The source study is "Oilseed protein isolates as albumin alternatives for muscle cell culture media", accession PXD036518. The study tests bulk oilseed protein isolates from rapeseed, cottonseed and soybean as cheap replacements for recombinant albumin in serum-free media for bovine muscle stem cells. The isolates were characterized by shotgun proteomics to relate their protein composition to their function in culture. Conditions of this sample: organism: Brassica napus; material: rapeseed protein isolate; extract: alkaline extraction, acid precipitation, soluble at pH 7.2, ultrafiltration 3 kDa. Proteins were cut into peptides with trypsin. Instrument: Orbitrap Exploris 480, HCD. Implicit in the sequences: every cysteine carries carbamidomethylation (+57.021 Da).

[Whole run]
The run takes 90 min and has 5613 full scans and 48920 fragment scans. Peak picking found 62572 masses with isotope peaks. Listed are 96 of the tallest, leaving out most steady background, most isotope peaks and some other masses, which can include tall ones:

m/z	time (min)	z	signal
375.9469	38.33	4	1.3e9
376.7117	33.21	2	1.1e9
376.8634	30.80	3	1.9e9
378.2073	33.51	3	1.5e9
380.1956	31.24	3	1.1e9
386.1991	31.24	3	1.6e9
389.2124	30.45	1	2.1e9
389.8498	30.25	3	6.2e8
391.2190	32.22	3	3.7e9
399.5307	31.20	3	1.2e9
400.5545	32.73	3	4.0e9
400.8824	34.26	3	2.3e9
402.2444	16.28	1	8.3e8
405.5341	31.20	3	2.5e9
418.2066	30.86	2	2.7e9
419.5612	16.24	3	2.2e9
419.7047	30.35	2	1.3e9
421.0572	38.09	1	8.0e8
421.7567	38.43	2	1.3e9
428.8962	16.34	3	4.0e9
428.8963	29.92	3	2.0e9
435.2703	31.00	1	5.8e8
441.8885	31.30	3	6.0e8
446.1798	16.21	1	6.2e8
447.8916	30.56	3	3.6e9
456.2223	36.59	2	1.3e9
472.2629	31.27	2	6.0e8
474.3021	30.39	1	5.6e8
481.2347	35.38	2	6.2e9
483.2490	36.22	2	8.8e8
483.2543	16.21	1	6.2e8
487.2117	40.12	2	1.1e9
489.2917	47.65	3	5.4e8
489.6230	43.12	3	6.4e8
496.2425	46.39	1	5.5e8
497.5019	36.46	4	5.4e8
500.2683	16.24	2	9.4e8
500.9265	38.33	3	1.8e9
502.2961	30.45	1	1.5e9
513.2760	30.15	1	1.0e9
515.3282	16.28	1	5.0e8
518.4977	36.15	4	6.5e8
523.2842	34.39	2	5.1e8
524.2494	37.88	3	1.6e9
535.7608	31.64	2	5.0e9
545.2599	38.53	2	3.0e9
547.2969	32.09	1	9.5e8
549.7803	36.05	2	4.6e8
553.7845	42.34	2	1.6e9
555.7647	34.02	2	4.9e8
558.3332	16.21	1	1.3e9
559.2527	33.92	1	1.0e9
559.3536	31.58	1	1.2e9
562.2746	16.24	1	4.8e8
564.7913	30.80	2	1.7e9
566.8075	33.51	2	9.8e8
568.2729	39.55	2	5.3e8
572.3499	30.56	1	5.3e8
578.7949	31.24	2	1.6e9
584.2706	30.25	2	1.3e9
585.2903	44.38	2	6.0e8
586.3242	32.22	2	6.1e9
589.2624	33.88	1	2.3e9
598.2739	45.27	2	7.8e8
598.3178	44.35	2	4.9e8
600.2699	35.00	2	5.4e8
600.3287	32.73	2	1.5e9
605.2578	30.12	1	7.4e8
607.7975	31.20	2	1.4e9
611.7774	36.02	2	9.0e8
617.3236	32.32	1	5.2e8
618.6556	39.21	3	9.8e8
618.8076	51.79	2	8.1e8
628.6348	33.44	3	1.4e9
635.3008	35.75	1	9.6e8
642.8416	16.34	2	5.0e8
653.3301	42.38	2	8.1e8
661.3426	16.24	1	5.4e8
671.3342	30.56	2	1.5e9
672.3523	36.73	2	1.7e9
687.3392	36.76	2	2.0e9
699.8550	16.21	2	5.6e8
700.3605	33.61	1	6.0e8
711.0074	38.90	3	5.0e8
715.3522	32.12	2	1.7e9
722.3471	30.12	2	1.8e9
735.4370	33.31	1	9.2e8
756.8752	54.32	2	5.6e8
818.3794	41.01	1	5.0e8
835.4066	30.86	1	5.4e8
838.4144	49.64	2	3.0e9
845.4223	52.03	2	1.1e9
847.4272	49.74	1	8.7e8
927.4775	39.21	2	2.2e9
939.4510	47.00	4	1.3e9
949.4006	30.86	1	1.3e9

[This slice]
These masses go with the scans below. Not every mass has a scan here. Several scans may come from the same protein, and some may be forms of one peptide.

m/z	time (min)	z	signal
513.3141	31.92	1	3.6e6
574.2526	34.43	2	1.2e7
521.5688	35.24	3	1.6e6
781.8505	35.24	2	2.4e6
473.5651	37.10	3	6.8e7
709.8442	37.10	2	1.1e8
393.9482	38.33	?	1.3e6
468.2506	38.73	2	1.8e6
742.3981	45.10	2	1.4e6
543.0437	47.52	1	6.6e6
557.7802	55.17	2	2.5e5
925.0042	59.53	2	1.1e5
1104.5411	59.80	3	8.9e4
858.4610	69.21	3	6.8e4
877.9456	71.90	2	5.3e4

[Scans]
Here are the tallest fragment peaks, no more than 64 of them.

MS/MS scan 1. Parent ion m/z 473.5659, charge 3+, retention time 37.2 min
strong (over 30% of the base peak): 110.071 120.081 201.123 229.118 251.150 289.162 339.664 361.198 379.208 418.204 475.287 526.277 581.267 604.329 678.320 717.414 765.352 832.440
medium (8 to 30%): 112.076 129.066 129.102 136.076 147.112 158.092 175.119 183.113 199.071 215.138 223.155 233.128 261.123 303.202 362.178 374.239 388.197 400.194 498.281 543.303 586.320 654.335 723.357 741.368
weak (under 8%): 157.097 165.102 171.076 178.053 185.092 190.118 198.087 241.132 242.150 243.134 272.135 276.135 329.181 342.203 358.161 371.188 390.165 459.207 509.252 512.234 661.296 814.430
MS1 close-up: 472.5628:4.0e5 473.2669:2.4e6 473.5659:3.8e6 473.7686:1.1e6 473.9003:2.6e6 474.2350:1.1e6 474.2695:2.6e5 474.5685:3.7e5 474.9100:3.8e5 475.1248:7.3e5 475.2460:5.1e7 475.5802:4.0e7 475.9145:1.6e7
Ion assignments:
* 175.119 = y1 +R
* 289.162 = y3 +GG
* 418.204 = y4 +E
* 581.267 = y5 +Y
* 678.320 = y6 +P
* 339.664 = y6(2+)
* 765.352 = y7 +S
* 251.150 = b2 +HL
* 379.208 = b3 +Q
* 526.277 = b4 +F
* 654.335 = b5 +Q
* 741.368 = b6 +S
* 371.188 = b6(2+)
* 158.092 = y1-NH3
* 272.135 = y3-NH3
* 400.194 = y4-H2O
* 661.296 = y6-NH3
* 512.234 = y9-NH3(2+)
* 361.198 = b3-H2O
* 362.178 = b3-NH3
* 509.252 = b4-NH3
* 723.357 = b6-H2O
* 223.155 = a2
* 498.281 = a4
* 157.097 = internal-SP-CO
* 185.092 = internal-SP
* 233.128 = internal-PY-CO
* 242.150 = internal-LQ
* 261.123 = internal-PY
* 276.135 = internal-QF
* 390.165 = internal-PYE
* 110.071 = imm. H
* 120.081 = imm. F
* 136.076 = imm. Y
Suggested sequence: HLQFQSPYEGGR [almost certain]
Protein: Oleosin (DARMORV10_C04P47220.1, A0A816JS72)

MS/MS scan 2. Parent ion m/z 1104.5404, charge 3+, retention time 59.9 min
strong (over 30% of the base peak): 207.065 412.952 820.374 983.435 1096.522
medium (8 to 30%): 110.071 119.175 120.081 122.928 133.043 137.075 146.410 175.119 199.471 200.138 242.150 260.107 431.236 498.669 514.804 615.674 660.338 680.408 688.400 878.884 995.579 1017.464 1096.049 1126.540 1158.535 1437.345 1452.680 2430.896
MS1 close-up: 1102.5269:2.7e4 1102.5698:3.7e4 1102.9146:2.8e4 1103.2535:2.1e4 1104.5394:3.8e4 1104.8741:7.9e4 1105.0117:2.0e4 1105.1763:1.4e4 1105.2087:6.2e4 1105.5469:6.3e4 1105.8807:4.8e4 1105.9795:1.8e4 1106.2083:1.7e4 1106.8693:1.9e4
Ion assignments: none made
Suggested sequence: unknown

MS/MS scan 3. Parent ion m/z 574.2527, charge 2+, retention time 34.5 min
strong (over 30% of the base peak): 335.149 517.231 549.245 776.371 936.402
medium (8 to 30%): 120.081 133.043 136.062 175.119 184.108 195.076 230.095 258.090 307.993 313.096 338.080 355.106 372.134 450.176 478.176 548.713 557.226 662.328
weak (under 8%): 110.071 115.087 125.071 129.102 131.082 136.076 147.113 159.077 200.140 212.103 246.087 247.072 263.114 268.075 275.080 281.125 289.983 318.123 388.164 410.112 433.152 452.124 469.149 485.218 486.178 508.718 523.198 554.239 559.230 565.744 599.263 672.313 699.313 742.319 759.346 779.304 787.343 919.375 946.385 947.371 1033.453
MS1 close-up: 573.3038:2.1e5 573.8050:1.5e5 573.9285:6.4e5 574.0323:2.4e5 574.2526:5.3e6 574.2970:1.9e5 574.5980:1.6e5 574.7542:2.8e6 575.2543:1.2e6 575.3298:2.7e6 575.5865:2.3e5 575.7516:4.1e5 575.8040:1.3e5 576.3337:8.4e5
Ion assignments:
* 175.119 = y1 +R
* 335.149 = y2 +C
* 450.176 = y3 +D
* 549.245 = y4 +V
* 662.328 = y5 +I
* 776.371 = y6 +N
* 936.402 = y7 +C
* 1033.453 = y8 +P
* 517.231 = y8(2+)
* 212.103 = b2 +NP
* 372.134 = b3 +C
* 486.178 = b4 +N
* 599.263 = b5 +I
* 318.123 = y2-NH3
* 433.152 = y3-NH3
* 759.346 = y6-NH3
* 919.375 = y7-NH3
* 508.718 = y8-NH3(2+)
* 195.076 = b2-NH3
* 355.106 = b3-NH3
* 469.149 = b4-NH3
* 184.108 = a2
* 565.744 = precursor-NH3(2+)
* 230.095 = internal-PC-CO
* 258.090 = internal-PC
* 275.080 = internal-CN
* 388.164 = internal-CNI
* 485.218 = internal-PCNI
* 699.313 = internal-PCNIVD
* 133.043 = imm. C(cam)
Suggested sequence: NPCNIVDCR [almost certain]
Protein: BnaA09g27490D protein (BnaCnng29700D, A0A078IWH8)

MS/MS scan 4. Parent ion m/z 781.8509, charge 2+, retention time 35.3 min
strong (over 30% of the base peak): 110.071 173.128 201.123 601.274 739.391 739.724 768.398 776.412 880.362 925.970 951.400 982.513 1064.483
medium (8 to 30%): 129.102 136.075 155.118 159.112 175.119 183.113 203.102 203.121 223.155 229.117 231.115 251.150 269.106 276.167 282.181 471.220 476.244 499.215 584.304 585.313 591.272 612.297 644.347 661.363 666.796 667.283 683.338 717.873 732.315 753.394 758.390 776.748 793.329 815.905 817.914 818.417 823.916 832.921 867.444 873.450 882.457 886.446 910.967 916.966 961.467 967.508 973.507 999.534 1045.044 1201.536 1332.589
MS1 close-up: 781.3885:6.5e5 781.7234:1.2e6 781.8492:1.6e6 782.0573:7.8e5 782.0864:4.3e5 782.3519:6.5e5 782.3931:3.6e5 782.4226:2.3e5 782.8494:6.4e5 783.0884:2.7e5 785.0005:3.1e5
Ion assignments:
* 175.119 = y1 +R
* 276.167 = y2 +T
* 476.244 = y4 +AE
* 591.272 = y5 +D
* 793.329 = y7 +SD
* 880.362 = y8 +S
* 951.400 = y9 +A
* 1064.483 = y10 +L
* 1201.536 = y11 +H
* 601.274 = y11(2+)
* 1332.589 = y12 +M
* 666.796 = y12(2+)
* 732.315 = y13(2+) +M
* 231.115 = b2 +VM
* 499.215 = b4 +MH
* 612.297 = b5 +L
* 683.338 = b6 +A
* 203.121 = a2
* 471.220 = a4
* 584.304 = a5
* 110.071 = imm. H
Suggested sequence: VMMHLASSDDAETR [almost certain]
Protein: TOG domain-containing protein (HID58_068655, A0ABQ7ZM63)

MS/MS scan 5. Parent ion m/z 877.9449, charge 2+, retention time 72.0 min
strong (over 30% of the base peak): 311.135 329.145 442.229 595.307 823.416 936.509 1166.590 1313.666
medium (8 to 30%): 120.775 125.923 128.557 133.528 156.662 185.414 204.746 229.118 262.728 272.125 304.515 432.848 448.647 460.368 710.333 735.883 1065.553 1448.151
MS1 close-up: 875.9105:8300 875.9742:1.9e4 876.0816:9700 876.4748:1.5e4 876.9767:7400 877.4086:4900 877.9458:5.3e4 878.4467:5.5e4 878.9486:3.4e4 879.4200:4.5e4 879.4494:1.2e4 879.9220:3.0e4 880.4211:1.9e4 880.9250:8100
Ion assignments:
* 595.307 = y5
* 710.333 = y6 +D
* 823.416 = y7 +L
* 936.509 = y8 +I
* 1065.553 = y9 +E
* 1166.590 = y10 +T
* 1313.666 = y11 +F
* 272.125 = b3 +[Acetyl]-AGT
* 329.145 = b4 +G
* 442.229 = b5 +I
* 311.135 = b4-H2O
* 229.118 = internal-LD
Suggested sequence: [Acetyl]-AGTGIFTEILDGEVYK [almost certain]
Protein: NADP-dependent glyceraldehyde-3-phosphate dehydrogenase (HID58_062176, A0ABQ8A0P7)

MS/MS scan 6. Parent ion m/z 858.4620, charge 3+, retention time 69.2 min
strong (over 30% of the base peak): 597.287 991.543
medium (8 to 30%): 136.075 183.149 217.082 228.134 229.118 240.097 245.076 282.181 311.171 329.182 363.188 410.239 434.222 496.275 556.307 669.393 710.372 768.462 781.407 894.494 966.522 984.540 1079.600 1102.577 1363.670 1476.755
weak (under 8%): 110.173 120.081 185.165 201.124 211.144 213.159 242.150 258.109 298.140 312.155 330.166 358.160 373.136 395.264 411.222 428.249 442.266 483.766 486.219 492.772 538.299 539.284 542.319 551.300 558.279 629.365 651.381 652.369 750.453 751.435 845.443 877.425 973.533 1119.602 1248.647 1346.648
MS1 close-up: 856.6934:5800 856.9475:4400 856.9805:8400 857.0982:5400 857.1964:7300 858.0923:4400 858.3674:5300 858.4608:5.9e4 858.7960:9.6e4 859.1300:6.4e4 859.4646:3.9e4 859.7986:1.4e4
Ion assignments:
* 363.188 = y3 +TDK
* 434.222 = y4 +A
* 597.287 = y5 +Y
* 710.372 = y6 +I
* 781.407 = y7 +A
* 894.494 = y8 +L
* 991.543 = y9 +P
* 496.275 = y9(2+)
* 1119.602 = y10 +Q
* 1248.647 = y11 +E
* 1363.670 = y12 +D
* 1476.755 = y13 +I
* 228.134 = b2 +IN
* 329.182 = b3 +T
* 428.249 = b4 +V
* 556.307 = b5 +Q
* 669.393 = b6 +I
* 768.462 = b7 +V
* 984.540 = b9 +DT
* 973.533 = y9-H2O
* 1102.577 = y10-NH3
* 551.300 = y10-H2O(2+)
* 1346.648 = y12-NH3
* 311.171 = b3-H2O
* 312.155 = b3-NH3
* 410.239 = b4-H2O
* 411.222 = b4-NH3
* 538.299 = b5-H2O
* 539.284 = b5-NH3
* 651.381 = b6-H2O
* 652.369 = b6-NH3
* 750.453 = b7-H2O
* 751.435 = b7-NH3
* 966.522 = b9-H2O
* 1079.600 = b10-H2O
* 183.149 = internal-PL-CO
* 185.165 = internal-IV-CO
* 201.124 = internal-TV
* 211.144 = internal-PL
* 213.159 = internal-IV
* 217.082 = internal-DT
* 229.118 = internal-ID
* 240.097 = internal-EQ-H2O
* 242.150 = internal-QI
* 245.076 = internal-DE
* 258.109 = internal-EQ
* 282.181 = internal-PLA
* 330.166 = internal-DTI
* 358.160 = internal-IDE
* 373.136 = internal-DEQ
* 395.264 = internal-PLAI
* 442.266 = internal-TVQI
* 486.219 = internal-IDEQ
* 629.365 = internal-PLAIYA
* 136.075 = imm. Y
Suggested sequence: INTVQIVDTIIDEQPLAIYATDK [almost certain]
Protein: BnaA10g09880D protein (BnaA10g09880D, A0A078FW18)

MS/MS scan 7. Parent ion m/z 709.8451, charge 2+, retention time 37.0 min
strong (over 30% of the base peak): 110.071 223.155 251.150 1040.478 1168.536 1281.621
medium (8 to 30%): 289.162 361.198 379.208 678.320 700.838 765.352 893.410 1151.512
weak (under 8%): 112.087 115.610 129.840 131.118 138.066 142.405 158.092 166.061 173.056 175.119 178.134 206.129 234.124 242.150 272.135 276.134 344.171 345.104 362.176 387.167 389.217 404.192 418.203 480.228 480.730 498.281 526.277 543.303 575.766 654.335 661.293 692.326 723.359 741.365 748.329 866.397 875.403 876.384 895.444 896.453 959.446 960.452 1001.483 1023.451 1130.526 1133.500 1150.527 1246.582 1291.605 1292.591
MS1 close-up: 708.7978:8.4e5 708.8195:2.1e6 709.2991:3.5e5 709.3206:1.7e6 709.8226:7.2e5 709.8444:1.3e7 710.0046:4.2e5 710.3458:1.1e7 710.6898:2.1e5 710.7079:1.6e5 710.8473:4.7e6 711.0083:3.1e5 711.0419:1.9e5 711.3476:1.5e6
Same neutral mass as scan 1, in a different charge state and at about the same time. Shared peaks include scan 1's b4, b5, b6, y1, y3, y4, y6 and y7.
Ion assignments:
* 175.119 = y1 +R
* 289.162 = y3 +GG
* 418.203 = y4 +E
* 678.320 = y6 +PY
* 765.352 = y7 +S
* 893.410 = y8 +Q
* 1040.478 = y9 +F
* 1168.536 = y10 +Q
* 1281.621 = y11 +L
* 251.150 = b2 +HL
* 379.208 = b3 +Q
* 526.277 = b4 +F
* 654.335 = b5 +Q
* 741.365 = b6 +S
* 1001.483 = b8 +PY
* 1130.526 = b9 +E
* 158.092 = y1-NH3
* 272.135 = y3-NH3
* 661.293 = y6-NH3
* 748.329 = y7-NH3
* 875.403 = y8-H2O
* 876.384 = y8-NH3
* 1023.451 = y9-NH3
* 1150.527 = y10-H2O
* 1151.512 = y10-NH3
* 575.766 = y10-H2O(2+)
* 361.198 = b3-H2O
* 723.359 = b6-H2O
* 223.155 = a2
* 498.281 = a4
* 700.838 = precursor-H2O(2+)
* 242.150 = internal-LQ
* 276.134 = internal-QF
* 389.217 = internal-LQF
* 404.192 = internal-QFQ
* 110.071 = imm. H
* 112.087 = imm. R-NH3
Suggested sequence: HLQFQSPYEGGR [almost certain]
Protein: Oleosin (DARMORV10_C04P47220.1, A0A816JS72)

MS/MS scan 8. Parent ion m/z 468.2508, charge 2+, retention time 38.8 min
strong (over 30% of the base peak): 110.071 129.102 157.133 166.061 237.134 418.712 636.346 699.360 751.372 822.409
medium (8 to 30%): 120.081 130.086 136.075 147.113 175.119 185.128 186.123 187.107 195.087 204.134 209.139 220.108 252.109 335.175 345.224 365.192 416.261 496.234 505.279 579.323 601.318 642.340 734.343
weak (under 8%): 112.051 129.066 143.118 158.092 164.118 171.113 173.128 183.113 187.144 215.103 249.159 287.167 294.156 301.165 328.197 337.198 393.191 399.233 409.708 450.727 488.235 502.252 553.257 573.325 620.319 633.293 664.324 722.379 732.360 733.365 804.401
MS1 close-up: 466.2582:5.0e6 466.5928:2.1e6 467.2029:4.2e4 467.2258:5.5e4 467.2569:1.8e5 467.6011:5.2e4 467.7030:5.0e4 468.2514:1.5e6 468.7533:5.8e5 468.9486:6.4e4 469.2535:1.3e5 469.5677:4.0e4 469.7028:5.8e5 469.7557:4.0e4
Ion assignments:
* 175.119 = y1 +R
* 345.224 = y3 +GL
* 416.261 = y4 +A
* 579.323 = y5 +Y
* 636.346 = y6 +G
* 751.372 = y7 +D
* 822.409 = y8 +A
* 185.128 = b2 +LA
* 158.092 = y1-NH3
* 328.197 = y3-NH3
* 399.233 = y4-NH3
* 733.365 = y7-H2O
* 734.343 = y7-NH3
* 804.401 = y8-H2O
* 157.133 = a2
* 129.066 = internal-AG
* 143.118 = internal-GL-CO
* 171.113 = internal-GL
* 136.075 = imm. Y
Suggested sequence: LADGYAGLR [almost certain]
Protein: TOG domain-containing protein (HID58_068655, A0ABQ7ZM63) (or a close relative)

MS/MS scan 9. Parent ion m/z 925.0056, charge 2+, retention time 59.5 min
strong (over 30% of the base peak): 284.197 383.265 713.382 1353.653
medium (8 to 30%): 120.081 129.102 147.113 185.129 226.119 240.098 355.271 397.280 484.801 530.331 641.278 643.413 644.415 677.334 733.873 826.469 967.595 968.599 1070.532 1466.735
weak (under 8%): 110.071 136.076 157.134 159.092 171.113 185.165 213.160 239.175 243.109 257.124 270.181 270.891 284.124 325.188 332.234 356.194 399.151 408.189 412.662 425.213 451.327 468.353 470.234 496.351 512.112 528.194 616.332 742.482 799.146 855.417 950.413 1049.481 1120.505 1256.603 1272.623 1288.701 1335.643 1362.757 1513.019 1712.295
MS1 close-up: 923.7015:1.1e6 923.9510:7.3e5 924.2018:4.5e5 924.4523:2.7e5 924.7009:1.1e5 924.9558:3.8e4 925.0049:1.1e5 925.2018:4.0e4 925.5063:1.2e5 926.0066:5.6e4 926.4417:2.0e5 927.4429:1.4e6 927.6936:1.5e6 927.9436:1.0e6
Ion assignments:
* 147.113 = y1 +K
* 616.332 = y6
* 713.382 = y7 +P
* 826.469 = y8 +L
* 1070.532 = y10 +DE
* 1256.603 = y12 +GE
* 1353.653 = y13 +P
* 677.334 = y13(2+)
* 1466.735 = y14 +L
* 733.873 = y14(2+)
* 171.113 = b2 +GL
* 284.197 = b3 +L
* 383.265 = b4 +V
* 496.351 = b5 +L
* 129.102 = y1-H2O
* 1335.643 = y13-H2O
* 355.271 = a4
* 468.353 = a5
* 185.165 = internal-LV-CO
* 213.160 = internal-LV
* 284.124 = internal-PGE
* 399.151 = internal-PGED
* 528.194 = internal-PGEDE
* 641.278 = internal-PGEDEL
Suggested sequence: GLLVLPGEDELPPDVASK [almost certain]
Protein: TOG domain-containing protein (HID58_068655, A0ABQ7ZM63)

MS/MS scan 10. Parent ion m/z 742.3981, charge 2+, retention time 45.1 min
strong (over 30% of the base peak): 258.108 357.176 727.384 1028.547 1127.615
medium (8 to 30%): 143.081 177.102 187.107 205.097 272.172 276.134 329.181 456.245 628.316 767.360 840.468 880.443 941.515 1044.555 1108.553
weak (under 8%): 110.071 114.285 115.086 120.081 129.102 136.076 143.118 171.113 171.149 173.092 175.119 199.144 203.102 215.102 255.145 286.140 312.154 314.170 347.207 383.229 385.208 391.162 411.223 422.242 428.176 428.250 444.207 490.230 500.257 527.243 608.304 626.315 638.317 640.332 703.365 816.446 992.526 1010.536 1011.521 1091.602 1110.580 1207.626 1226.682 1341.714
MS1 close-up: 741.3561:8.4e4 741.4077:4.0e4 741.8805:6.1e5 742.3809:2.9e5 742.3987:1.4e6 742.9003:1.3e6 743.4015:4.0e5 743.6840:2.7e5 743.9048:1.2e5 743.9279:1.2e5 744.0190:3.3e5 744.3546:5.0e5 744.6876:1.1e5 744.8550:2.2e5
Ion assignments:
* 175.119 = y1 +R
* 272.172 = y2 +P
* 500.257 = y4 +NN
* 628.316 = y5 +Q
* 727.384 = y6 +V
* 840.468 = y7 +I
* 941.515 = y8 +T
* 1028.547 = y9 +S
* 1127.615 = y10 +V
* 1226.682 = y11 +V
* 1341.714 = y12 +D
* 143.081 = b2 +AA
* 258.108 = b3 +D
* 357.176 = b4 +V
* 456.245 = b5 +V
* 255.145 = y2-NH3
* 1010.536 = y9-H2O
* 1011.521 = y9-NH3
* 1110.580 = y10-NH3
* 626.315 = b7-H2O
* 115.086 = a2
* 329.181 = a4
* 428.250 = a5
* 171.149 = internal-VV-CO
* 187.107 = internal-VS
* 199.144 = internal-VV
* 215.102 = internal-DV
* 286.140 = internal-ADV
* 314.170 = internal-DVV
* 385.208 = internal-ADVV
Suggested sequence: AADVVSTIVQNNPR [almost certain]
Protein: TOG domain-containing protein (HID58_068655, A0ABQ7ZM63)
Likely also present: GFAVDIIETDM[Oxidation]KK [z=2] - b2 205.097, b3 276.134, y3 422.242, b5 490.230, y5 638.317, y6 767.360, y7 880.443, y9 1108.553, y10 1207.626

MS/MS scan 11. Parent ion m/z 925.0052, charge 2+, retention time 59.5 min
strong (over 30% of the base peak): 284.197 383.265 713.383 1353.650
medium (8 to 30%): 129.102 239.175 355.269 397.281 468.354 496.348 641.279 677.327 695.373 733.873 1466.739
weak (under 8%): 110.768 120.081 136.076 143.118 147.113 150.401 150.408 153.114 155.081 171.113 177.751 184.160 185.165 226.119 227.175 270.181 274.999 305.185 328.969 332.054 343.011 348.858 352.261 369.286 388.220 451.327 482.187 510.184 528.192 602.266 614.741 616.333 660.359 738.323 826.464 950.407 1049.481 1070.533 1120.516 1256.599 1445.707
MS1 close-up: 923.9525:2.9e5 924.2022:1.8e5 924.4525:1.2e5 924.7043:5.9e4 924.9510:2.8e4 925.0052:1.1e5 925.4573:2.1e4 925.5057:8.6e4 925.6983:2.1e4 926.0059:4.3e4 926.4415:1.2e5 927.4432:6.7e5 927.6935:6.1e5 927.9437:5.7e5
Same precursor as scan 9 and at about the same time. The peaks in common include scan 9's y7, y8, y10, y12, y13, y13(2+), y14 and y14(2+).
Ion assignments:
* 147.113 = y1 +K
* 305.185 = y3 +AS
* 616.333 = y6 +PDV
* 713.383 = y7 +P
* 826.464 = y8 +L
* 1070.533 = y10 +DE
* 1256.599 = y12 +GE
* 1353.650 = y13 +P
* 677.327 = y13(2+)
* 1466.739 = y14 +L
* 733.873 = y14(2+)
* 171.113 = b2 +GL
* 284.197 = b3 +L
* 383.265 = b4 +V
* 496.348 = b5 +L
* 129.102 = y1-H2O
* 695.373 = y7-H2O
* 143.118 = a2
* 355.269 = a4
* 468.354 = a5
* 155.081 = internal-PG
* 227.175 = internal-LL
* 528.192 = internal-PGEDE
* 641.279 = internal-PGEDEL
Suggested sequence: GLLVLPGEDELPPDVASK [almost certain]
Protein: TOG domain-containing protein (HID58_068655, A0ABQ7ZM63)

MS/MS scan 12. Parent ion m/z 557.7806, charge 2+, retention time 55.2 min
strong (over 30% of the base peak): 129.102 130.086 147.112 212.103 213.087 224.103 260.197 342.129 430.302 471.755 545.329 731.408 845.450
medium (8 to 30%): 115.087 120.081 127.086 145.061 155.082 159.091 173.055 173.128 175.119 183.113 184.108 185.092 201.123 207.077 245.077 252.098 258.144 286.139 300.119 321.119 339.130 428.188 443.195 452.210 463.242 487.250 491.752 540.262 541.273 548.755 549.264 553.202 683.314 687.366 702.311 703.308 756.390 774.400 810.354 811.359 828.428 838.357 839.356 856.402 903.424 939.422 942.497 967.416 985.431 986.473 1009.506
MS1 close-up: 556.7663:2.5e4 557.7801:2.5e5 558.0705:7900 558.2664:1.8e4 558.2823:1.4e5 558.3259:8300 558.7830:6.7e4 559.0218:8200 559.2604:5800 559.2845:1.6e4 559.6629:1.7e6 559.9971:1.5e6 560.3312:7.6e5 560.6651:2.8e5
Ion assignments:
* 147.112 = y1 +K
* 260.197 = y2 +L
* 430.302 = y4 +GL
* 545.329 = y5 +D
* 731.408 = y6 +W
* 845.450 = y7 +N
* 942.497 = y8 +P
* 471.755 = y8(2+)
* 173.055 = b2 +DG
* 129.102 = y1-H2O
* 130.086 = y1-NH3
* 828.428 = y7-NH3
* 463.242 = y8-NH3(2+)
* 491.752 = y9-NH3(2+)
* 252.098 = b3-H2O
* 553.202 = b5-NH3
* 145.061 = a2
* 549.264 = precursor-NH3(2+)
* 127.086 = internal-GP-CO
* 155.082 = internal-GP
* 184.108 = internal-PN-CO
* 212.103 = internal-PN
* 286.139 = internal-DGL
* 683.314 = internal-PNWDGL
* 159.091 = imm. W
Suggested sequence: DGPNWDGLLK [almost certain]
Protein: TOG domain-containing protein (HID58_068655, A0ABQ7ZM63)

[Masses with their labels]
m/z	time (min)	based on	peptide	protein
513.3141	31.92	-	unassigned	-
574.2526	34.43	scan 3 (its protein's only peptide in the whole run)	NPCNIVDCR	BnaA09g27490D protein (A0A078IWH8) (rests on one peptide)
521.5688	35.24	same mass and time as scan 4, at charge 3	VMMHLASSDDAETR	TOG domain-containing protein (A0ABQ7ZM63)
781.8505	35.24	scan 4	VMMHLASSDDAETR	TOG domain-containing protein (A0ABQ7ZM63)
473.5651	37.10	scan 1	HLQFQSPYEGGR	Oleosin (A0A816JS72)
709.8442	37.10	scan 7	HLQFQSPYEGGR	Oleosin (A0A816JS72)
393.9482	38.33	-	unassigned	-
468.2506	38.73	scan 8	LADGYAGLR	TOG domain-containing protein (A0ABQ7ZM63) (or a close relative)
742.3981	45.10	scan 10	AADVVSTIVQNNPR	TOG domain-containing protein (A0ABQ7ZM63)
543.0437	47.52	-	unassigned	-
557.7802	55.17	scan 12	DGPNWDGLLK	TOG domain-containing protein (A0ABQ7ZM63)
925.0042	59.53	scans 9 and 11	GLLVLPGEDELPPDVASK	TOG domain-containing protein (A0ABQ7ZM63)
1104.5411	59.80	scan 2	unassigned	-
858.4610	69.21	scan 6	INTVQIVDTIIDEQPLAIYATDK	BnaA10g09880D protein (A0A078FW18)
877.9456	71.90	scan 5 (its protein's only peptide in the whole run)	[Acetyl]-AGTGIFTEILDGEVYK	NADP-dependent glyceraldehyde-3-phosphate dehydrogenase (A0ABQ8A0P7) (rests on one peptide)

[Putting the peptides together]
- Scans 4, 8, 9, 10, 11 and 12: 5 peptides of TOG domain-containing protein (HID58_068655, A0ABQ7ZM63). These scans cover residues 22-31, 137-150, 200-208, 248-261 and 338-355 of its 385 residues. 1 of the peptides could also come from a close relative.